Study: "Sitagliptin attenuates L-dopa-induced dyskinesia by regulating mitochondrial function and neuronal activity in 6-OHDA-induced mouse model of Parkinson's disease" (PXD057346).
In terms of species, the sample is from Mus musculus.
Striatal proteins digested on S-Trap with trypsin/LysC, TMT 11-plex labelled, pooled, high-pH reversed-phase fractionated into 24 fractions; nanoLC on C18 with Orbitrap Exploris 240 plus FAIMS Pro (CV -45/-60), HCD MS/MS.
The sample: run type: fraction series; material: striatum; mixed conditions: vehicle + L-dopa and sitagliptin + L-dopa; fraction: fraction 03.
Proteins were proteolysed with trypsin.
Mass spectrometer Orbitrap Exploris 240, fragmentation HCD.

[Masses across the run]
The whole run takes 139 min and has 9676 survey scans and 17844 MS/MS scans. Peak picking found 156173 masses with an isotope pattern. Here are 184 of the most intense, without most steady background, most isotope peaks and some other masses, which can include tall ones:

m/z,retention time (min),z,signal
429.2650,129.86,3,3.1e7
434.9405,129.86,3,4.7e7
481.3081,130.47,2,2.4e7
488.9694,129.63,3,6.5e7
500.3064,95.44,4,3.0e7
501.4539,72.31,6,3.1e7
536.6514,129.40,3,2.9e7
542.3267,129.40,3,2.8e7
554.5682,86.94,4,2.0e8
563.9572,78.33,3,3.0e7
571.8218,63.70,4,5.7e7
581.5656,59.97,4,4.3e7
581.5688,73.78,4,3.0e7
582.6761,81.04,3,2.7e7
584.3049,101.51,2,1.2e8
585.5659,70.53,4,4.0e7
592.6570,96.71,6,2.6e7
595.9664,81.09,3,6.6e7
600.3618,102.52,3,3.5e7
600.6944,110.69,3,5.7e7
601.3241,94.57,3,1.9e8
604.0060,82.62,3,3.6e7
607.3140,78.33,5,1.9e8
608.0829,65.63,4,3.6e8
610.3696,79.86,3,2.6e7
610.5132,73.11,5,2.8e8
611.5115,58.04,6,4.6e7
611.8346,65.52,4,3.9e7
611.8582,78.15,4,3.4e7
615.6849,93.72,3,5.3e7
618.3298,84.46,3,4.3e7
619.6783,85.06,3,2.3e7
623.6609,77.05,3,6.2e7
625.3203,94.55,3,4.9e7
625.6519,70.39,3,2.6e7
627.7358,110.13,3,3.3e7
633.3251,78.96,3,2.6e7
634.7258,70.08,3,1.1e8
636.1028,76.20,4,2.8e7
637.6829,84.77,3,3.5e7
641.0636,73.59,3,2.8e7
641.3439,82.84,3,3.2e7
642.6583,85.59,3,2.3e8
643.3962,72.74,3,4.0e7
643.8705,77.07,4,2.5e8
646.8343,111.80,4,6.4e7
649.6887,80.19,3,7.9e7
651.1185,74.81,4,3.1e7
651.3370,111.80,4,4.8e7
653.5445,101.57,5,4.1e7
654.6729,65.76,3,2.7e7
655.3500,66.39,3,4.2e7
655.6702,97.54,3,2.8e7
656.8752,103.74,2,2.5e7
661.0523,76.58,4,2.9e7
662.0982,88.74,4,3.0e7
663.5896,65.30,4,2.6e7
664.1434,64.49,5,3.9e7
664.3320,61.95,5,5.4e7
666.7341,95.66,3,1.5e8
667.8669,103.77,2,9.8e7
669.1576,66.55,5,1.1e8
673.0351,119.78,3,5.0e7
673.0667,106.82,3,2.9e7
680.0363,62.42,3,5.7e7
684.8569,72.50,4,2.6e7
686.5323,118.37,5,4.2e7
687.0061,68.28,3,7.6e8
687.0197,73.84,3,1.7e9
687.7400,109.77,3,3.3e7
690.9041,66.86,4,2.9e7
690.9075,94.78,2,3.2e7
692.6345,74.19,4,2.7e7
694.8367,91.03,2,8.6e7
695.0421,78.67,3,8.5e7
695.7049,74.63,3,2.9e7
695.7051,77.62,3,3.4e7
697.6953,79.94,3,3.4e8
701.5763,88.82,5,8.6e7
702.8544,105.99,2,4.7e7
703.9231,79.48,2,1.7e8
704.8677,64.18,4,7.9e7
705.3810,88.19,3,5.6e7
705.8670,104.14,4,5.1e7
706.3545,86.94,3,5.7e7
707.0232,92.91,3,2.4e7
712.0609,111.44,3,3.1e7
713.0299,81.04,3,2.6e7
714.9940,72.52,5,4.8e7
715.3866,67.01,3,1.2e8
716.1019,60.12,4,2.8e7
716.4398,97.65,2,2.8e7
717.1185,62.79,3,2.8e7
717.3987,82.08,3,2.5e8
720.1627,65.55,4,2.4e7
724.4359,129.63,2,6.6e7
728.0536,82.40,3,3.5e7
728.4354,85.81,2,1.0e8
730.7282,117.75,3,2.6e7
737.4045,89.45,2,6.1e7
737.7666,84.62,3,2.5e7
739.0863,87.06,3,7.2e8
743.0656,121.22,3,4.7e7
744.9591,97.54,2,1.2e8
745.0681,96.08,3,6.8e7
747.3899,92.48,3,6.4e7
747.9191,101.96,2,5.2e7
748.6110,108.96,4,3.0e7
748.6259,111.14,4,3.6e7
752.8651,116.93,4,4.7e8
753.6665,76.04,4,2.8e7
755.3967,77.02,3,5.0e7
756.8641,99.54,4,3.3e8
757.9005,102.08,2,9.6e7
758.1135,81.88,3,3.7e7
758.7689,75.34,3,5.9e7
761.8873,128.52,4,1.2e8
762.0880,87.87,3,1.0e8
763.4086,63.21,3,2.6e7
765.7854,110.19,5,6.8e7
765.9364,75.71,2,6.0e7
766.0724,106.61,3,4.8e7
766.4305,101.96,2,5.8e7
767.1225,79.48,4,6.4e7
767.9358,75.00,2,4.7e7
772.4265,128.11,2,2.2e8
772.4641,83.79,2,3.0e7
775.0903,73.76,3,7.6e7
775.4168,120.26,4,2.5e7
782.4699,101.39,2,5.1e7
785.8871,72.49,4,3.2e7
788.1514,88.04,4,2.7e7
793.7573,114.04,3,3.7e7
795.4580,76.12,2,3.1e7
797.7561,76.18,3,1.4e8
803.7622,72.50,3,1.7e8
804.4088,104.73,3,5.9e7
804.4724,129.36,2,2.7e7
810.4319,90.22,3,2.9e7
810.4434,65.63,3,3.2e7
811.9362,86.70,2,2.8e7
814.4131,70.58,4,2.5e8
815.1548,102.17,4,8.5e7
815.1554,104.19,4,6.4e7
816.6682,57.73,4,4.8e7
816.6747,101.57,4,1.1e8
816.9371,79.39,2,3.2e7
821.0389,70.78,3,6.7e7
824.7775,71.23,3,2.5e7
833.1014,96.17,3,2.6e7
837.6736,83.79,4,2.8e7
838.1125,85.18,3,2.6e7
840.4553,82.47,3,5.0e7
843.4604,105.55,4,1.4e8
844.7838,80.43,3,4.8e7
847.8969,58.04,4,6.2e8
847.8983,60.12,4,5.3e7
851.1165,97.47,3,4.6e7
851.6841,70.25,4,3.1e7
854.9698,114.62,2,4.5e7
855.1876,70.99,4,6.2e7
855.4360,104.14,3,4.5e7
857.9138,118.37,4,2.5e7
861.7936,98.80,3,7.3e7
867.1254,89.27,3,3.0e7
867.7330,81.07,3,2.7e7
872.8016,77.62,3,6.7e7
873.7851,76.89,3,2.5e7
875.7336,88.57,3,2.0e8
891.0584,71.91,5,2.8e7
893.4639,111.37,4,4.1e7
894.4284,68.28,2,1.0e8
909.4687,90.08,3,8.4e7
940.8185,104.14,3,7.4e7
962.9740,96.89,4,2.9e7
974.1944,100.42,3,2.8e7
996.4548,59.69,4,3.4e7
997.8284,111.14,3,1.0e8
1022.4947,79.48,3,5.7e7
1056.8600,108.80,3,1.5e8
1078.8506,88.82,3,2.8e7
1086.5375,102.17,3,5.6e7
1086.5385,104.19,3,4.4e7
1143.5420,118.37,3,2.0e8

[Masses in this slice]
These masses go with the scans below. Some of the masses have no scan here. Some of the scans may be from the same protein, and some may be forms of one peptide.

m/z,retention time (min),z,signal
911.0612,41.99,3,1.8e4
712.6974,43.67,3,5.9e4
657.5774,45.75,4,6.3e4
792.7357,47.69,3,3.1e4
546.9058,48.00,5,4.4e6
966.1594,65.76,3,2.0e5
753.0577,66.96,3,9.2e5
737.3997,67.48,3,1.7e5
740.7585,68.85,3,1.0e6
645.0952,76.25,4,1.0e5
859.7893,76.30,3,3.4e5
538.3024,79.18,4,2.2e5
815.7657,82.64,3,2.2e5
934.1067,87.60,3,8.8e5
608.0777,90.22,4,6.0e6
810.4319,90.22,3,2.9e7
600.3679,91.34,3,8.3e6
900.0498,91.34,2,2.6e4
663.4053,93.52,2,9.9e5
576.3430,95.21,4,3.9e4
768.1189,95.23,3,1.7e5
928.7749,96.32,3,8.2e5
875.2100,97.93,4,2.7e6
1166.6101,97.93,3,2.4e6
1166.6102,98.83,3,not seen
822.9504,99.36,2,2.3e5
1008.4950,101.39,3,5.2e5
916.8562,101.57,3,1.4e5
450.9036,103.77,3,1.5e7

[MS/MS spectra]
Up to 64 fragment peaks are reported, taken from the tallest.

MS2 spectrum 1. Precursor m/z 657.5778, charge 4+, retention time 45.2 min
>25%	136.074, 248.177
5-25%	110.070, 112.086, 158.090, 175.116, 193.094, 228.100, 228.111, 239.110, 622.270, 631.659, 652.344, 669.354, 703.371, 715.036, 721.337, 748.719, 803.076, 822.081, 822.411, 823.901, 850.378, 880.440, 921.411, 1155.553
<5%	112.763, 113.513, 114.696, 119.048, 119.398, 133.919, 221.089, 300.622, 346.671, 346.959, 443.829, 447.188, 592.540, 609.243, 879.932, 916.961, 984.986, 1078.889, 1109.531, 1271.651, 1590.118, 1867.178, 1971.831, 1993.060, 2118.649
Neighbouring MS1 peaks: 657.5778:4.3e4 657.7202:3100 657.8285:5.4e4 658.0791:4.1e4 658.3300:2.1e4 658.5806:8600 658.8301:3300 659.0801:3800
Top hit: (+229.16)-YGYTHLSTGDLLRAEVSSGSER
Probability correct: 0.90
Other possibilities: none
Annotation:
110.07,imm. H
112.09,imm. R-NH3
136.07,imm. Y
158.09,y1-NH3+
175.12,y1+
193.09,internal-GY-CO
221.09,internal-GY
239.11,internal-TH
622.27,y6+
652.34,y12++
721.34,y7+
850.38,y8+
879.93,y17-H2O++
880.44,y17-NH3++
921.41,y9+
1109.53,y21-NH3++

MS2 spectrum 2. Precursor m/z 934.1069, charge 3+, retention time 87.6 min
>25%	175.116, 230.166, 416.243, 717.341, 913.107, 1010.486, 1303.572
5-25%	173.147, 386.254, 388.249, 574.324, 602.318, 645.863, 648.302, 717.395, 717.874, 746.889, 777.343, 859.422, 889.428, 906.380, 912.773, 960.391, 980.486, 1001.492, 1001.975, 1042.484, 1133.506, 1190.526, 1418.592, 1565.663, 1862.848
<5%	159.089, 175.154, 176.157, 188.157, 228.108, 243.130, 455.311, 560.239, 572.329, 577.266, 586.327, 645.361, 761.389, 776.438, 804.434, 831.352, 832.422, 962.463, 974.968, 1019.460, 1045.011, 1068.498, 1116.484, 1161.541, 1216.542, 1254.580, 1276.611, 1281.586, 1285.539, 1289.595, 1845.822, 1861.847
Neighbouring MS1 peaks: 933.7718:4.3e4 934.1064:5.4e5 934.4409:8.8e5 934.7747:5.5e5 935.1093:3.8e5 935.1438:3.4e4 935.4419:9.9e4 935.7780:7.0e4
Top hit: (+229.16)-WWDPK(+229.16)FDSM(+15.99)NLEEAC(+57.02)LER
Probability correct: 0.99
Other possibilities: none
Annotation:
159.09,imm. W
175.12,y1+
230.17,intact tag
388.25,a1+
416.24,b1+
560.24,y4-NH3+
574.32,a2+
577.27,y4+
586.33,b5++
602.32,b2+
648.30,y5+
717.34,b3+
777.34,y6+
804.43,internal-PK(+229.16)FDS
906.38,y7+
912.77,prec-CH4SO+++
913.11,prec-CH4SO+++ 13C
1010.49,y15-CH4SO++
1019.46,y8+
1042.48,y15++
1068.50,b13-NH3++
1116.48,y9-NH3+
1133.51,y9+
1216.54,y10-CH4SO+
1303.57,y11-CH4SO+
1418.59,y12-CH4SO+
1565.66,y13-CH4SO+

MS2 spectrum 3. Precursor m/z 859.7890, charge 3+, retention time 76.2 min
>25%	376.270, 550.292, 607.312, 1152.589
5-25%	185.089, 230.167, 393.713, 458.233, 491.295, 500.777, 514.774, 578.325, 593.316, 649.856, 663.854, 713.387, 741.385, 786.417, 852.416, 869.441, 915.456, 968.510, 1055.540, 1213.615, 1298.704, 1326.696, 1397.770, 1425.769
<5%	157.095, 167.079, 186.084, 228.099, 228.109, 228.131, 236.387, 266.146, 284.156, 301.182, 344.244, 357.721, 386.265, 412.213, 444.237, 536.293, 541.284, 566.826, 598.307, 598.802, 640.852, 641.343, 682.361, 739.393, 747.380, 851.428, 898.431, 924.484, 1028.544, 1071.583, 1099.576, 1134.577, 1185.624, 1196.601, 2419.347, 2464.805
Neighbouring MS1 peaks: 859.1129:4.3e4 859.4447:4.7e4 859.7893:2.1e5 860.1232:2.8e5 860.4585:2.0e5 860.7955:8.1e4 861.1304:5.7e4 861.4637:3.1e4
Top hit: (+229.16)-RSPTDEIANLVPSVQYSDK(+229.16)
Probability correct: 0.99
Other possibilities: none
Annotation:
157.10,internal-SP-CO
167.08,internal-SP-H2O
185.09,internal-SP
186.08,internal-AN
228.13,internal-NL
230.17,intact tag
266.15,internal-VPS-H2O
284.16,internal-VPS
376.27,y1+
386.27,b1+
393.71,b5++
412.21,internal-PSVQ
458.23,b6++
491.30,y2+
514.77,b7++
541.28,b8-H2O++
550.29,b8++
578.33,y3+
598.31,b9-H2O++
598.80,b9-NH3++
607.31,b9++
663.85,b10++
713.39,b11++
741.39,y4+
786.42,b5+
851.43,y5-H2O+
852.42,y5-NH3+
869.44,y5+
898.43,b6-NH3+
915.46,b6+
968.51,y6+
1028.54,b7+
1055.54,y7+
1071.58,a8+
1099.58,b8+
1134.58,y8-H2O+
1152.59,y8+
1185.62,a9+
1196.60,b9-NH3+
1213.62,b9+
1298.70,a10+
1326.70,b10+
1397.77,a11+
1425.77,b11+

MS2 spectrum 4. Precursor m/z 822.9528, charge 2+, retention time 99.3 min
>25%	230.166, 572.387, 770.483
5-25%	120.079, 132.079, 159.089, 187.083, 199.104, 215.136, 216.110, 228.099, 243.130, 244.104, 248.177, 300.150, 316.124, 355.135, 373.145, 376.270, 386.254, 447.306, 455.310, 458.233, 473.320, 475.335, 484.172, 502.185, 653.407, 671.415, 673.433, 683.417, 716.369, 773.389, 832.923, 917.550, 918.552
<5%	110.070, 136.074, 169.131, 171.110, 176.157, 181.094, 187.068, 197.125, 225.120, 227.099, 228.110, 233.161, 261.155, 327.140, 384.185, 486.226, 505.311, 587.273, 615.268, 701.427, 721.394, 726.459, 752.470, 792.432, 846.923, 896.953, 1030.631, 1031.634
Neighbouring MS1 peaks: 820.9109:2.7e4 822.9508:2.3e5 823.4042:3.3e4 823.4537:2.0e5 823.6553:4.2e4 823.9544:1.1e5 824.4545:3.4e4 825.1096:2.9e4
Top hit: LEGWELFPTPK(+229.16)V
Probability correct: 0.99
Other possibilities: none
Annotation:
120.08,imm. F
159.09,imm. W
171.11,internal-PT-CO
181.09,internal-PT-H2O
187.07,internal-EG
199.10,internal-PT
215.14,a2+
216.11,internal-GW-CO
225.12,b2-H2O+
230.17,intact tag
233.16,internal-LF-CO
243.13,b2+
244.10,internal-GW
261.16,internal-LF
300.15,b3+
316.12,internal-WE
355.14,internal-EGW-H2O
373.15,internal-EGW
455.31,internal-PK(+229.16)
458.23,a4+
475.34,y2+
486.23,b4+
502.19,internal-EGWE
572.39,y3+
587.27,a5+
615.27,b5+
653.41,internal-PTPK(+229.16)
673.43,y4+
752.47,y5-H2O+
770.48,y5+
917.55,y6+
1030.63,y7+

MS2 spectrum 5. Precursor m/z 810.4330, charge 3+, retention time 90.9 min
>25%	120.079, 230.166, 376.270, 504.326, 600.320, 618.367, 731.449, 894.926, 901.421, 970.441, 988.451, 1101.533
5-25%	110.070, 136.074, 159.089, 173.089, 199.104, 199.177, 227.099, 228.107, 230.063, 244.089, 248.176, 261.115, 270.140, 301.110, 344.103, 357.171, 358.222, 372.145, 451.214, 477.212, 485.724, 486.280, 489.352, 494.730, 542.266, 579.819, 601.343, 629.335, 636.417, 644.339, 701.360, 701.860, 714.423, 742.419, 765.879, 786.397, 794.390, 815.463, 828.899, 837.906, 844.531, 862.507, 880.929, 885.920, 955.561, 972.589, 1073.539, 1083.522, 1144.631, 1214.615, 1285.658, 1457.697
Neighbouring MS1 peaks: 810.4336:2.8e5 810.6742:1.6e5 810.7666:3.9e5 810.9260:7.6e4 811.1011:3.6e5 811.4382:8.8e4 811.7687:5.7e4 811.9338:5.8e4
Top hit: (+229.16)-QQNWDSLIAGDQLINQK(+229.16)
Probability correct: 0.99
Other possibilities: none
Annotation:
159.09,imm. W
230.17,intact tag
244.09,internal-DQ
301.11,internal-GDQ
357.17,internal-DQL
358.22,b1+
372.15,internal-AGDQ
376.27,y1+
486.28,b2+
504.33,y2+
600.32,b3+
601.34,y3-NH3+
618.37,y3+
714.42,y4-NH3+
731.45,y4+
786.40,b4+
844.53,y5+
901.42,b5+
955.56,y6-NH3+
970.44,b6-H2O+
972.59,y6+
988.45,b6+
1073.54,a7+
1083.52,b7-H2O+
1101.53,b7+
1144.63,y8+
1214.62,b8+
1285.66,b9+
1457.70,b11+

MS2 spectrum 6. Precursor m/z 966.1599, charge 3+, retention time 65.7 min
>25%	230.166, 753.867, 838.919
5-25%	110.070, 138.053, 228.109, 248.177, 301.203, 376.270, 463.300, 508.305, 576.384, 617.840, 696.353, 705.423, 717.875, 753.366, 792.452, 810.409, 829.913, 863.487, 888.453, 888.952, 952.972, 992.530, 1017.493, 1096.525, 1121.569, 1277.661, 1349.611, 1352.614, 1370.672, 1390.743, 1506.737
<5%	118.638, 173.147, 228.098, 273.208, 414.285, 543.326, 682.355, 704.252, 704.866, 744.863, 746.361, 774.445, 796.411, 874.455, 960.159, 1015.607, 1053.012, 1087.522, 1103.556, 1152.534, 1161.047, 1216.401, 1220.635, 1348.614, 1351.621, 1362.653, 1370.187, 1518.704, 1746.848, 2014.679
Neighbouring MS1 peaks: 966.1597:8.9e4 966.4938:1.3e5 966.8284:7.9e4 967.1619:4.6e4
Top hit: (+229.16)-AIEK(+229.16)DSC(+57.02)EDIGVEEASELSK(+229.16)
Probability correct: 0.99
Other possibilities: none
Annotation:
230.17,intact tag
273.21,a1+
301.20,b1+
376.27,y1+
414.29,b2+
463.30,y2+
508.31,b5++
543.33,b3+
576.38,y3+
696.35,b8++
705.42,y4+
744.86,b9-H2O++
753.87,b9++
774.45,y5-H2O+
792.45,y5+
810.41,b10++
829.91,b11-H2O++
838.92,b11++
863.49,y6+
888.45,b12++
888.95,b12++ 13C
952.97,b13++
960.16,prec-H2O+++
992.53,y7+
1015.61,b5+
1017.49,b14++
1053.01,b15++
1087.52,b16-H2O++
1096.53,b16++
1103.56,y8-H2O+
1121.57,y8+
1152.53,b17-NH3++
1161.05,b17++
1220.64,y9+
1277.66,y10+
1390.74,y11+
1506.74,b9+

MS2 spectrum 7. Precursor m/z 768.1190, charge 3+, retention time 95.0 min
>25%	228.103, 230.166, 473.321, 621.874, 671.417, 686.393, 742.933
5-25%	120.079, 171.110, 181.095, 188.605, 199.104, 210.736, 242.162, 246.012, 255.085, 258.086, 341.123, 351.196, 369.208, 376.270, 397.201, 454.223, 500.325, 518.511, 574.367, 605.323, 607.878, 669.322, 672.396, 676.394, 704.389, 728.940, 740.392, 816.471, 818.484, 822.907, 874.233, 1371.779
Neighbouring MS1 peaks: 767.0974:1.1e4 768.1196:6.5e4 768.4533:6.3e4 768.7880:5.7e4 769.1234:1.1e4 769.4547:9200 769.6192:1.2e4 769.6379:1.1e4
Top hit: (+229.16)-IGK(+229.16)LEGWELFPTPK(+229.16)
Probability correct: 0.99
Other possibilities: none
Annotation:
120.08,imm. F
171.11,internal-PT-CO
181.10,internal-PT-H2O
199.10,internal-PT
230.17,intact tag
376.27,y1+
473.32,y2+
500.33,b5++
574.37,y3+
621.87,b7++
671.42,y4+
686.39,b8++
742.93,b9++
816.47,b10++
818.48,y5+
1371.78,b8+

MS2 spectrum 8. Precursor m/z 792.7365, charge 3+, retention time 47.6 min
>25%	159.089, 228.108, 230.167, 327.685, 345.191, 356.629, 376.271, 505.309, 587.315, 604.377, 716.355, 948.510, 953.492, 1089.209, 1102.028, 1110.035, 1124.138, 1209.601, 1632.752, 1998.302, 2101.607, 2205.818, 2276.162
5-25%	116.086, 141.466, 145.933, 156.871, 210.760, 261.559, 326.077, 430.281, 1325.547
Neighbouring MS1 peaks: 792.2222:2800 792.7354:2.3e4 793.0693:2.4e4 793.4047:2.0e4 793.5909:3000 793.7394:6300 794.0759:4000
Top hit: (+229.16)-DLEEWNQRQSEQVEK(+229.16)
Probability correct: 0.99
Other possibilities: none
Annotation:
159.09,imm. W
230.17,intact tag
345.19,b1+
376.27,y1+
430.28,a2+
505.31,y2+
587.32,b3+
604.38,y3+
716.36,b4+
948.51,y6+

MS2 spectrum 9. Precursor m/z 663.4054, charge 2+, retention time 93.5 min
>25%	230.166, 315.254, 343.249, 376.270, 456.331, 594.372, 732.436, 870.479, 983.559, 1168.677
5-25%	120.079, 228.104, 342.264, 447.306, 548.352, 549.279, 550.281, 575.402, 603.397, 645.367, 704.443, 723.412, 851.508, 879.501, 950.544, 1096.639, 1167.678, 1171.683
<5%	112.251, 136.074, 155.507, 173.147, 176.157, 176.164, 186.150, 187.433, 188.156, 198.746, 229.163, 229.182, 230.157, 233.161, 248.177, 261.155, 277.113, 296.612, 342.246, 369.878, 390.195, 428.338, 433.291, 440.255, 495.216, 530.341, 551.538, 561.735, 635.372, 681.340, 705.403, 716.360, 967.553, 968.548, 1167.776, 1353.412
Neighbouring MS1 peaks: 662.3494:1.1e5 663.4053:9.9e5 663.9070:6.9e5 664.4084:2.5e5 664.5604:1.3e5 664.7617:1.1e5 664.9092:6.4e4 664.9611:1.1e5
Top hit: (+229.16)-ILFEFAK(+229.16)
Probability correct: 0.99
Other possibilities: none
Annotation:
120.08,imm. F
230.17,intact tag
233.16,internal-LF-CO
261.16,internal-LF
277.11,internal-FE
315.25,a1+
343.25,b1+
376.27,y1+
390.20,internal-LFE
428.34,a2+
447.31,y2+
456.33,b2+
495.22,internal-FEFA
575.40,a3+
594.37,y3+
603.40,b3+
704.44,a4+
705.40,y4-H2O+
723.41,y4+
732.44,b4+
851.51,a5+
870.48,y5+
879.50,b5+
950.54,b6+
983.56,y6+

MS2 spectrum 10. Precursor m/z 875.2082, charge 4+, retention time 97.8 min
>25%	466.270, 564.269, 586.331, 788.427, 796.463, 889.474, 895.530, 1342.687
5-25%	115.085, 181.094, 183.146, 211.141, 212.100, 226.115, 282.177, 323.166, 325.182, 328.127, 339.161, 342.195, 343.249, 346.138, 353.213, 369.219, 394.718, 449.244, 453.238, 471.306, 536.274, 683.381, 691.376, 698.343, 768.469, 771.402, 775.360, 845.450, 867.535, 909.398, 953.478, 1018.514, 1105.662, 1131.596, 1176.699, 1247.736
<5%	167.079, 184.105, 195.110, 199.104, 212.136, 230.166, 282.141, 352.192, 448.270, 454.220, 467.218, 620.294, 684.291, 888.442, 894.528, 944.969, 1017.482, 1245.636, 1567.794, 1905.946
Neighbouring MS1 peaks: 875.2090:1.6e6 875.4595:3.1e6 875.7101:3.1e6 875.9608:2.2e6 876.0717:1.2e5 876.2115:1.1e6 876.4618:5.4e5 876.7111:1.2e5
Top hit: (+229.16)-LQDPLVPIAAPTM(+15.99)PPSGPQPNLETPPQPPPR
Probability correct: 0.99
Other possibilities: none
Annotation:
181.09,internal-PT-H2O
183.15,internal-PL-CO
184.11,internal-PN-CO
195.11,internal-PP
199.10,internal-PT
211.14,internal-PL
212.10,internal-PN
226.12,internal-PQ
230.17,intact tag
282.14,internal-PPS
282.18,internal-PIA
323.17,internal-PQP
325.18,internal-PNL
328.13,internal-PTM(+15.99)-H2O
339.16,internal-PPSG
343.25,b1+
346.14,internal-PTM(+15.99)
352.19,y3-NH3+
353.21,internal-PIAA
369.22,y3+
394.72,y7++
449.24,y4-NH3+
453.24,internal-QPNL
454.22,internal-QDPL
466.27,y4+
467.22,internal-PSGPQ
471.31,b2+
564.27,internal-PPSGPQ
586.33,b3+
683.38,b4+
691.38,y6+
768.47,a5+
771.40,y7-NH3+
788.43,y7+
796.46,b5+
867.54,a6+
889.47,y8+
895.53,b6+
944.97,y18-NH3++
953.48,y18++
1018.51,y9+
1105.66,b8+
1131.60,y10+
1176.70,b9+
1245.64,y11+
1247.74,b10+
1342.69,y12+
1567.79,y14+
1905.95,y18+

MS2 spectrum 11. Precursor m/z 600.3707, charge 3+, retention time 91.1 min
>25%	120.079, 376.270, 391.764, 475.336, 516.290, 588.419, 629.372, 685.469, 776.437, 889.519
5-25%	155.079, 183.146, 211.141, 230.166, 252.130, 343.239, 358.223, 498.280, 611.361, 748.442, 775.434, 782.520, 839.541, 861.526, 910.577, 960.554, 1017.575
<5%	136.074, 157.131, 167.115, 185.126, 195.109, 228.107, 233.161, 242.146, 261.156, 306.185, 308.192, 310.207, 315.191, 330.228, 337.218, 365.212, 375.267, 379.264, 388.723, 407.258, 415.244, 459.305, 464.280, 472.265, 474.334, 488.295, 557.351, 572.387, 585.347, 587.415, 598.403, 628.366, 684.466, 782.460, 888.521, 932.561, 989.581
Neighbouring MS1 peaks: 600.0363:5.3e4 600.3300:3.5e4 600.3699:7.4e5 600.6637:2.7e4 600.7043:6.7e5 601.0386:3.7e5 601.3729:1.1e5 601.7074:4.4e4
Top hit: (+229.16)-QGTIFLAGPPLVK(+229.16)
Probability correct: 0.99
Other possibilities: none
Annotation:
120.08,imm. F
155.08,internal-GP
157.13,internal-LA-CO
167.12,internal-PP-CO
183.15,internal-PL-CO
185.13,internal-LA
195.11,internal-PP
211.14,internal-PL
230.17,intact tag
233.16,internal-IF-CO
242.15,internal-LAG
252.13,internal-GPP
261.16,internal-IF
308.19,internal-PPL
310.21,internal-PLV
330.23,a1+
343.24,y4++
358.22,b1+
365.21,internal-GPPL
376.27,y1+
391.76,y5++
407.26,internal-PPLV
415.24,b2+
475.34,y2+
488.30,a3+
498.28,b3-H2O+
516.29,b3+
588.42,y3+
611.36,b4-H2O+
629.37,b4+
685.47,y4+
748.44,a5+
776.44,b5+
782.52,y5+
839.54,y6+
861.53,a6+
889.52,b6+
910.58,y7+
932.56,a7+
960.55,b7+
989.58,a8+
1017.58,b8+

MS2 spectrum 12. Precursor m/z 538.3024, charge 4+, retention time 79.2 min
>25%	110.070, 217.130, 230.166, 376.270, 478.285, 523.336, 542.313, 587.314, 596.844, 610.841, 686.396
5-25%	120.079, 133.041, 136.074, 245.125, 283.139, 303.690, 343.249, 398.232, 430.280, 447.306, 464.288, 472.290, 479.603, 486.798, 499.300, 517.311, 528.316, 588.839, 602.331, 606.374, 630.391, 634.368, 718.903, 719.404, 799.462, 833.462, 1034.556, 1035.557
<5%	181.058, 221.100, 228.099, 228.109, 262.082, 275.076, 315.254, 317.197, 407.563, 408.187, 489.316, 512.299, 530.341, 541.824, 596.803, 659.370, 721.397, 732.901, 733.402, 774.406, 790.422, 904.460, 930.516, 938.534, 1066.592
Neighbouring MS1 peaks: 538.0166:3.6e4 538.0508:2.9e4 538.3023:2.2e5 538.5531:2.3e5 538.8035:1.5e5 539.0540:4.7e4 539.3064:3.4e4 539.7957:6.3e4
Top hit: (+229.16)-LEDVLRQHPFYFK(+229.16)
Probability correct: 0.99
Other possibilities: none
Annotation:
110.07,imm. H
120.08,imm. F
136.07,imm. Y
217.13,internal-PF-CO
230.17,intact tag
245.13,internal-PF
315.25,a1+
343.25,b1+
376.27,y1+
407.56,b8+++
408.19,internal-PFY
472.29,b2+
478.29,b6++
523.34,y2+
542.31,b7++
587.31,b3+
602.33,b8-NH3++
610.84,b8++
659.37,b9++
686.40,y3+
732.90,b10++
733.40,b10++ 13C
799.46,b5+
833.46,y4+
930.52,y5+
938.53,b6-NH3+
1066.59,b7-NH3+

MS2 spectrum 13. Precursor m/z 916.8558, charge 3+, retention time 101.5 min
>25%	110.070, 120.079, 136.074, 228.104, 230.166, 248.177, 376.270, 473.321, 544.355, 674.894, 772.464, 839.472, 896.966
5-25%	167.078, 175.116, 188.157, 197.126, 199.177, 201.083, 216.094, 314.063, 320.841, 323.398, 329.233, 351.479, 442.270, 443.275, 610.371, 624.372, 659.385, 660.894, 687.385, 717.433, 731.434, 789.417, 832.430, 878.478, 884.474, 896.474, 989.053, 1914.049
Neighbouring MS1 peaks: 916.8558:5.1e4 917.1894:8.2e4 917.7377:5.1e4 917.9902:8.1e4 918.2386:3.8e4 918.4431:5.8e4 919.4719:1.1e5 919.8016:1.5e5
Top hit: (+229.16)-SIAFK(+229.16)NQTLTDWLLDAPK(+229.16)
Probability correct: 0.99
Other possibilities: none
Annotation:
120.08,imm. F
230.17,intact tag
376.27,y1+
443.28,y6++
473.32,y2+
544.36,y3+
624.37,b7++
659.39,y4+
674.89,b8++
731.43,b9++
772.46,y5+
839.47,b11++
989.05,b13++

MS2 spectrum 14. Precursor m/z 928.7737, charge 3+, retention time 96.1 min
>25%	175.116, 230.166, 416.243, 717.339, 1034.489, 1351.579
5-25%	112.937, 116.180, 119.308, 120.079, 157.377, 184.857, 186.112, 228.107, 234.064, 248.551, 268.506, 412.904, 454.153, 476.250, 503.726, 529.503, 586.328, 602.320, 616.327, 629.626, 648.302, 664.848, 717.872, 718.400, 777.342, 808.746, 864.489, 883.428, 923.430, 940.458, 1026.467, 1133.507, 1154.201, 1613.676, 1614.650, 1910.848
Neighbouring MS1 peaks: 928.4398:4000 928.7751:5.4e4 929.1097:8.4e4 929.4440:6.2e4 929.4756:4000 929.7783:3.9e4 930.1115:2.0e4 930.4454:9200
Against scan 2, the neutral mass is about 16.00 Da lighter. Shared peaks include that scan's b1+, b2+, b3+, b5++, y1+, y5+, y6+ and y9+. Moved by the same mass, divided by the ion's charge: scan 2's y15++ to 1034.49.
Top hit: (+229.16)-WWDPK(+229.16)FDSMNLEEAC(+57.02)LER
Probability correct: 0.99
Other possibilities: none
Annotation:
120.08,imm. F
175.12,y1+
230.17,intact tag
416.24,b1+
586.33,b5++
602.32,b2+
648.30,y5+
717.34,b3+
777.34,y6+
883.43,b10++
1034.49,y15++
1133.51,y9+
1351.58,y11+
1613.68,y13+

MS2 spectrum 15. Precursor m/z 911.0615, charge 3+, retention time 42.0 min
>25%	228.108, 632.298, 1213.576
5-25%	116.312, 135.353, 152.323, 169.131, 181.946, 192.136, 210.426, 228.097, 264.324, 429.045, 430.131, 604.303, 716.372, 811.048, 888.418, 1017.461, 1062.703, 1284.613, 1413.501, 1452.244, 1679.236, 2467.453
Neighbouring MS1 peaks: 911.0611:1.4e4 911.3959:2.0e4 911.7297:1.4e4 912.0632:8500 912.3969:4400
Top hit: (+229.16)-SEGEPC(+57.02)GDEGAEAPVEGDIHYQR
Probability correct: 0.90
Other possibilities: none
Annotation:
430.13,internal-PC(+57.02)GD
604.30,a4+
632.30,b4+
716.37,y5+
888.42,y7+
1017.46,y8+
1213.58,y10+
1284.61,y11+

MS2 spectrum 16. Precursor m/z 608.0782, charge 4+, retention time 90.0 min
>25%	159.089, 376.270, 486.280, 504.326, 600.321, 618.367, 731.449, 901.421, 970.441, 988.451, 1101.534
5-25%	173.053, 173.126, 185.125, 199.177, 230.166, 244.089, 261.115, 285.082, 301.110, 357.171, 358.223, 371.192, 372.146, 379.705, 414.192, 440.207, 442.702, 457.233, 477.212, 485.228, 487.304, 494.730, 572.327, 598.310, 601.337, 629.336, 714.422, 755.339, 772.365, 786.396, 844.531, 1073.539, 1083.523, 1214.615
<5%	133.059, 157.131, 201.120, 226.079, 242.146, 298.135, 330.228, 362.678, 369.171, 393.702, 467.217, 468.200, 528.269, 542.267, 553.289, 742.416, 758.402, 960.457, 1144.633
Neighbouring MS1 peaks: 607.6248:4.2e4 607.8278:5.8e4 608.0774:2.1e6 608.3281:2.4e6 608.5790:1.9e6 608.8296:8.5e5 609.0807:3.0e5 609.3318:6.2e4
Same neutral mass as scan 5, in a different charge state. Shared peaks include scan 5's b7+, b8+, y1+, y2+, y3+, y4+, y5+ and y8+.
Top hit: (+229.16)-QQNWDSLIAGDQLINQK(+229.16)
Probability correct: 0.99
Other possibilities: none
Annotation:
157.13,internal-IA-CO
159.09,imm. W
173.05,internal-GD
173.13,internal-SL-CO
185.13,internal-IA
201.12,internal-SL
230.17,intact tag
242.15,internal-QL
244.09,internal-DQ
301.11,internal-GDQ
330.23,a1+
357.17,internal-DQL
358.22,b1+
372.15,internal-AGDQ
376.27,y1+
414.19,internal-GDQL
486.28,b2+
487.30,y2-NH3+
504.33,y2+
572.33,a3+
600.32,b3+
601.34,y3-NH3+
618.37,y3+
714.42,y4-NH3+
731.45,y4+
758.40,a4+
786.40,b4+
844.53,y5+
901.42,b5+
960.46,a6+
970.44,b6-H2O+
988.45,b6+
1073.54,a7+
1083.52,b7-H2O+
1101.53,b7+
1144.63,y8+
1214.62,b8+

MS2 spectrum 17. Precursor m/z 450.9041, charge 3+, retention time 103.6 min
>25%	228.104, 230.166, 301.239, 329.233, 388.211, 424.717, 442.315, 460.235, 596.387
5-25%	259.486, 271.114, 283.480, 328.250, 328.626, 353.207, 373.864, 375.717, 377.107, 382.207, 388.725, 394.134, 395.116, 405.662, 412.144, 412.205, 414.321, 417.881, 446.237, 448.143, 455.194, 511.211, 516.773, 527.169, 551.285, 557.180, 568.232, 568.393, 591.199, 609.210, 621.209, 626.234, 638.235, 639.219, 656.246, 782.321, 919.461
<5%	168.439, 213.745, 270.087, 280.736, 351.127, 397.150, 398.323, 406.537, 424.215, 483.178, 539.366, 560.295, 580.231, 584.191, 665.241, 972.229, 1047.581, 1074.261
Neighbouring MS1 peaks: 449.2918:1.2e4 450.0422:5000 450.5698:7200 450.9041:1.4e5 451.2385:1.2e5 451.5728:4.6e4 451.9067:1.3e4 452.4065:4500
Top hit: none found

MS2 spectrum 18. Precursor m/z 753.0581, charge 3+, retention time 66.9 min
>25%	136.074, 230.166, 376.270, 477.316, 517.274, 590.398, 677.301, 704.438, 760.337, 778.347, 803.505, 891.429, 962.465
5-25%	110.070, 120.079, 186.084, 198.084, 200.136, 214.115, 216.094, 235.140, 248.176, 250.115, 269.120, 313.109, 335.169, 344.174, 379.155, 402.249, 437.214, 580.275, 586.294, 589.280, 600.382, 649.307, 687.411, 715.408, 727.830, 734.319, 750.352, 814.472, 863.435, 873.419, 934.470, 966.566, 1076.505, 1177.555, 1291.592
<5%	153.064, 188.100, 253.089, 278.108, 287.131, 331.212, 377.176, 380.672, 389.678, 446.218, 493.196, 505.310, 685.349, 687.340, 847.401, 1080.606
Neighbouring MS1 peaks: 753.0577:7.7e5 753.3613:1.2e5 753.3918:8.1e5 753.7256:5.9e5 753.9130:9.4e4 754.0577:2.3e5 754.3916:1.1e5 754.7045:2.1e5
Top hit: (+229.16)-TAN(+0.98)C(+57.02)TLANTNYVNITK(+229.16)
Probability correct: 0.99
Other possibilities: none
Annotation:
136.07,imm. Y
186.08,internal-AN
188.10,internal-NT-CO
198.08,internal-NT-H2O
214.12,internal-VN
216.09,internal-NT
230.17,intact tag
250.12,internal-NY-CO
269.12,internal-ANT-H2O
278.11,internal-NY
287.13,internal-ANT
331.21,b1+
376.27,y1+
377.18,internal-NYV
379.16,internal-TNY
402.25,b2+
477.32,y2+
493.20,internal-NTNY
517.27,b3+
590.40,y3+
649.31,a4+
677.30,b4+
687.41,y4-NH3+
704.44,y4+
750.35,a5+
760.34,b5-H2O+
778.35,b5+
803.51,y5+
863.44,a6+
873.42,b6-H2O+
891.43,b6+
934.47,a7+
962.47,b7+
966.57,y6+
1076.51,b8+
1080.61,y7+
1177.56,b9+
1291.59,b10+

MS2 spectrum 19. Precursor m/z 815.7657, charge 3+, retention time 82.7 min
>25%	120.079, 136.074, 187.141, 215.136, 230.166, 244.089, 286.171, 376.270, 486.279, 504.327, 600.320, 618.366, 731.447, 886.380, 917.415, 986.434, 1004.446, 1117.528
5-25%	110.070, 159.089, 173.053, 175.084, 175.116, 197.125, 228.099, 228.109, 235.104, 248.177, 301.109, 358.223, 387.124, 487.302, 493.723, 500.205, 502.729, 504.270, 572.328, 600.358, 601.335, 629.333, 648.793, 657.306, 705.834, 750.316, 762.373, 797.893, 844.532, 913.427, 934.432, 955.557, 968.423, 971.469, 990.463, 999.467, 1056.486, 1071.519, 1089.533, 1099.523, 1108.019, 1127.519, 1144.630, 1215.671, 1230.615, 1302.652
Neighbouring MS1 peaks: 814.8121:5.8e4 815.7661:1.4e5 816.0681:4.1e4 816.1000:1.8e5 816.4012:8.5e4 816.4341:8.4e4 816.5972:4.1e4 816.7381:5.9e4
Against scan 16, the neutral mass is about 15.99 Da heavier. The peaks in common include that scan's b2+, b3+, y1+, y2+, y3+, y4+, y5+ and y8+. Moved by the same mass: that scan's b5+ to 917.42, b6+ to 1004.45, b7+ to 1117.53, b8+ to 1230.62.
Top hit: (+229.16)-QQNW(+15.99)DSLIAGDQLINQK(+229.16)
Probability correct: 0.75
Other possibilities: none
Annotation:
159.09,imm. W
173.05,internal-GD
230.17,intact tag
244.09,internal-DQ
301.11,internal-GDQ
358.22,b1+
376.27,y1+
486.28,b2+
487.30,y2-NH3+
504.33,y2+
572.33,a3+
600.32,b3+
600.36,y3-H2O+
601.34,y3-NH3+
618.37,y3+
731.45,y4+
844.53,y5+
917.42,b5+
955.56,y6-NH3+
986.43,b6-H2O+
1004.45,b6+
1089.53,a7+
1099.52,b7-H2O+
1117.53,b7+
1144.63,y8+
1215.67,y9+
1230.62,b8+

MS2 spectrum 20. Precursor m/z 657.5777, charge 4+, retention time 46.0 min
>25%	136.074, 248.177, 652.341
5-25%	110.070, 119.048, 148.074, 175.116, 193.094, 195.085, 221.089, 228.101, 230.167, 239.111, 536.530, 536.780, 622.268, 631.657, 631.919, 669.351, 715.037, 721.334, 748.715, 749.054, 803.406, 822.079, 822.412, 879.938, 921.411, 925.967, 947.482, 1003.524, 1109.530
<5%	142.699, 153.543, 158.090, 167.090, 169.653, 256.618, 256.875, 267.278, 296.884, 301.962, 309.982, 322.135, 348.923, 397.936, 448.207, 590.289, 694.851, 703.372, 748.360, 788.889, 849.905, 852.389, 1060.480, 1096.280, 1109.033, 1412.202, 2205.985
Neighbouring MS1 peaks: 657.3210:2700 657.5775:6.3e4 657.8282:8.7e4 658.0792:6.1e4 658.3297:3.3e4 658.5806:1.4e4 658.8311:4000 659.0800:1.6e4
The same precursor as scan 1. Shared peaks include scan 1's y1+, y6+, y7+, y9+ and y12++.
Top hit: (+229.16)-YGYTHLSTGDLLRAEVSSGSER
Probability correct: 0.90
Other possibilities: none
Annotation:
110.07,imm. H
136.07,imm. Y
158.09,y1-NH3+
175.12,y1+
193.09,internal-GY-CO
221.09,internal-GY
230.17,intact tag
239.11,internal-TH
322.14,internal-GYT
448.21,y4+
622.27,y6+
652.34,y12++
669.35,b16+++
721.33,y7+
788.89,y15++
879.94,y17-H2O++
921.41,y9+
1003.52,b16++
1060.48,y10-NH3+
1109.03,y21-H2O++
1109.53,y21-NH3++

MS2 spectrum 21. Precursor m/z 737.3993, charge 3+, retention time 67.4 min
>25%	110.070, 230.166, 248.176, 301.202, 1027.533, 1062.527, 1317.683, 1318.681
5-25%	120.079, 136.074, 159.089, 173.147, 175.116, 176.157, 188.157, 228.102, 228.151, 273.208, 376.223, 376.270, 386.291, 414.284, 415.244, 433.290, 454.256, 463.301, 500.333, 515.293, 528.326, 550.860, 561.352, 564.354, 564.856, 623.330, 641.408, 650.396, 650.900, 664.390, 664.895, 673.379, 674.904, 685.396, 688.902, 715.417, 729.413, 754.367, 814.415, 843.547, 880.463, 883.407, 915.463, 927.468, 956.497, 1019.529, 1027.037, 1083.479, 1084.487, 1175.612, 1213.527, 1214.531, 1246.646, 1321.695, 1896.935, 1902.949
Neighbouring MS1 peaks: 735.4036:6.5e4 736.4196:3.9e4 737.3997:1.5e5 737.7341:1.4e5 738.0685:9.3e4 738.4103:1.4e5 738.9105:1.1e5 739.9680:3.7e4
Top hit: (+229.16)-ANLIK(+229.16)EAEEMC(+57.02)SK(+229.16)
Probability correct: 0.99
Other possibilities: none
Annotation:
230.17,intact tag
273.21,a1+
301.20,b1+
376.27,y1+
415.24,b2+
463.30,y2+
500.33,a3+
528.33,b3+
564.35,b6++
623.33,y3+
641.41,b4+
664.39,b8++
664.90,b8++ 13C
754.37,y4+
883.41,y5+
1083.48,y7+
1084.49,y7+ 13C

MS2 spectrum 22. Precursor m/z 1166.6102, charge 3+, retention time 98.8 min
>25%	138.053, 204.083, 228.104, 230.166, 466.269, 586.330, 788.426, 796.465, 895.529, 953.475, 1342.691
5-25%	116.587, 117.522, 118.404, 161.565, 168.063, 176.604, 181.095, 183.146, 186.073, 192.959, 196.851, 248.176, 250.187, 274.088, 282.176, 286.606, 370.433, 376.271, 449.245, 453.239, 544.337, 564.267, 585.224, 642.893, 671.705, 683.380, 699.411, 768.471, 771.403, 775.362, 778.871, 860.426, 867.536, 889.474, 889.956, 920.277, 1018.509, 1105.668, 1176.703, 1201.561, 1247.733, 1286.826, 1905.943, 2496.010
The same neutral mass as scan 10, in a different charge state. Recurring here: that scan's b10+, y4+, y7+, y8+, y9+, y12+, y18+ and y18++.
Top hit: (+229.16)-LQDPLVPIAAPTM(+15.99)PPSGPQPNLETPPQPPPR
Probability correct: 0.90
Other possibilities: none
Annotation:
230.17,intact tag
282.18,internal-PIA
449.25,y4-NH3+
453.24,internal-QPNL
466.27,y4+
564.27,internal-PPSGPQ
586.33,b3+
683.38,b4+
768.47,a5+
771.40,y7-NH3+
788.43,y7+
796.47,b5+
867.54,a6+
889.47,y8+
895.53,b6+
953.48,y18++
1018.51,y9+
1105.67,b8+
1176.70,b9+
1247.73,b10+
1342.69,y12+
1905.94,y18+

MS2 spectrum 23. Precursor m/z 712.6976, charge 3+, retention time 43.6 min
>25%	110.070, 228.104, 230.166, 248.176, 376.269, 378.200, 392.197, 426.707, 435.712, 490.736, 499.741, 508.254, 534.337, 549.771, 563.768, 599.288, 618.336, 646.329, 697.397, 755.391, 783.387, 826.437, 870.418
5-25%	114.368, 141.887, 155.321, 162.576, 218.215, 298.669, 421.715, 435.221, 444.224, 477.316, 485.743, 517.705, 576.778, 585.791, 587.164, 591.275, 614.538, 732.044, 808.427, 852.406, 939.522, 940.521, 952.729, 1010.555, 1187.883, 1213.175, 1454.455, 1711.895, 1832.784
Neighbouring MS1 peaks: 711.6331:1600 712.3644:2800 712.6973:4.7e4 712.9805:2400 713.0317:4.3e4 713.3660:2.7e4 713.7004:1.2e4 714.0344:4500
Top hit: no confident match

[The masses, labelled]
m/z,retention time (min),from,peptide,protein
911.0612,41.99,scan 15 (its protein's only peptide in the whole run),(+229.16)-SEGEPC(+57.02)GDEGAEAPVEGDIHYQR,Slc32a1 (rests on one peptide)
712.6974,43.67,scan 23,unlabelled,-
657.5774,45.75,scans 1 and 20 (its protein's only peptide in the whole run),(+229.16)-YGYTHLSTGDLLRAEVSSGSER,Ak1 (rests on one peptide)
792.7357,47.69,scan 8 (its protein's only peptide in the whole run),(+229.16)-DLEEWNQRQSEQVEK(+229.16),Cltb (rests on one peptide)
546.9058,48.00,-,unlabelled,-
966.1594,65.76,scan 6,(+229.16)-AIEK(+229.16)DSC(+57.02)EDIGVEEASELSK(+229.16),Adcy9
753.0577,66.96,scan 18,(+229.16)-TAN(+0.98)C(+57.02)TLANTNYVNITK(+229.16),Kcna2
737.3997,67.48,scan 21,(+229.16)-ANLIK(+229.16)EAEEMC(+57.02)SK(+229.16),Naa15
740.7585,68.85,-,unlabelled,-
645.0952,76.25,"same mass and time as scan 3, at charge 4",(+229.16)-RSPTDEIANLVPSVQYSDK(+229.16),Adcy9
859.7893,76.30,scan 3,(+229.16)-RSPTDEIANLVPSVQYSDK(+229.16),Adcy9
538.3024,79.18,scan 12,(+229.16)-LEDVLRQHPFYFK(+229.16),Naa15
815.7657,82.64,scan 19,(+229.16)-QQNW(+15.99)DSLIAGDQLINQK(+229.16) (uncertain),"Synj1, if the peptide is right"
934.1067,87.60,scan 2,(+229.16)-WWDPK(+229.16)FDSM(+15.99)NLEEAC(+57.02)LER,Adcy9
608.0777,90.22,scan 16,(+229.16)-QQNWDSLIAGDQLINQK(+229.16),Synj1
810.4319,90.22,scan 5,(+229.16)-QQNWDSLIAGDQLINQK(+229.16),Synj1
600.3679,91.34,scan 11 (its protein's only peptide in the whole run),(+229.16)-QGTIFLAGPPLVK(+229.16),Mccc2 (rests on one peptide)
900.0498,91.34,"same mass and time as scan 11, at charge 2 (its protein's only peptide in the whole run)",(+229.16)-QGTIFLAGPPLVK(+229.16),Mccc2 (rests on one peptide)
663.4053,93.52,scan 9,(+229.16)-ILFEFAK(+229.16),Adcy9
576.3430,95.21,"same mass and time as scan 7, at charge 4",(+229.16)-IGK(+229.16)LEGWELFPTPK(+229.16),Ndufa11
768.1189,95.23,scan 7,(+229.16)-IGK(+229.16)LEGWELFPTPK(+229.16),Ndufa11
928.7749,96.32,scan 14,(+229.16)-WWDPK(+229.16)FDSMNLEEAC(+57.02)LER,Adcy9
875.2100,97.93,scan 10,(+229.16)-LQDPLVPIAAPTM(+15.99)PPSGPQPNLETPPQPPPR,Synj1
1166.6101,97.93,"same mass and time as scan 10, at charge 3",(+229.16)-LQDPLVPIAAPTM(+15.99)PPSGPQPNLETPPQPPPR,Synj1
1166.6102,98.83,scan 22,(+229.16)-LQDPLVPIAAPTM(+15.99)PPSGPQPNLETPPQPPPR,Synj1
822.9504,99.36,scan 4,LEGWELFPTPK(+229.16)V,Ndufa11
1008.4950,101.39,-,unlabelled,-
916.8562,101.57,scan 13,(+229.16)-SIAFK(+229.16)NQTLTDWLLDAPK(+229.16),Synj1
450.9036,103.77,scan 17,unlabelled,-

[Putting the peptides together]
- Scans 2, 3, 6, 9 and 14: 4 peptides of Adenylate cyclase type 9 (Adcy9, P51830). These scans cover residues 90-107, 1137-1143, 1272-1290 and 1327-1346 of its 1353 residues.
- Scans 4 and 7: 2 peptides of NADH dehydrogenase [ubiquinone] 1 alpha subcomplex subunit 11 (Ndufa11, Q9D8B4). These scans cover residues 127-141 of its 141 residues.
- Scans 5, 10, 13, 16 and 22: 3 peptides of Synaptojanin-1 (Synj1, Q8CHC4). These scans cover residues 550-567, 748-764 and 1257-1287 of its 1574 residues. Scan 19 may belong here too.
- Scans 12 and 21: 2 peptides of N-alpha-acetyltransferase 15, NatA auxiliary subunit (Naa15, Q80UM3). These scans cover residues 455-467 and 544-556 of its 865 residues.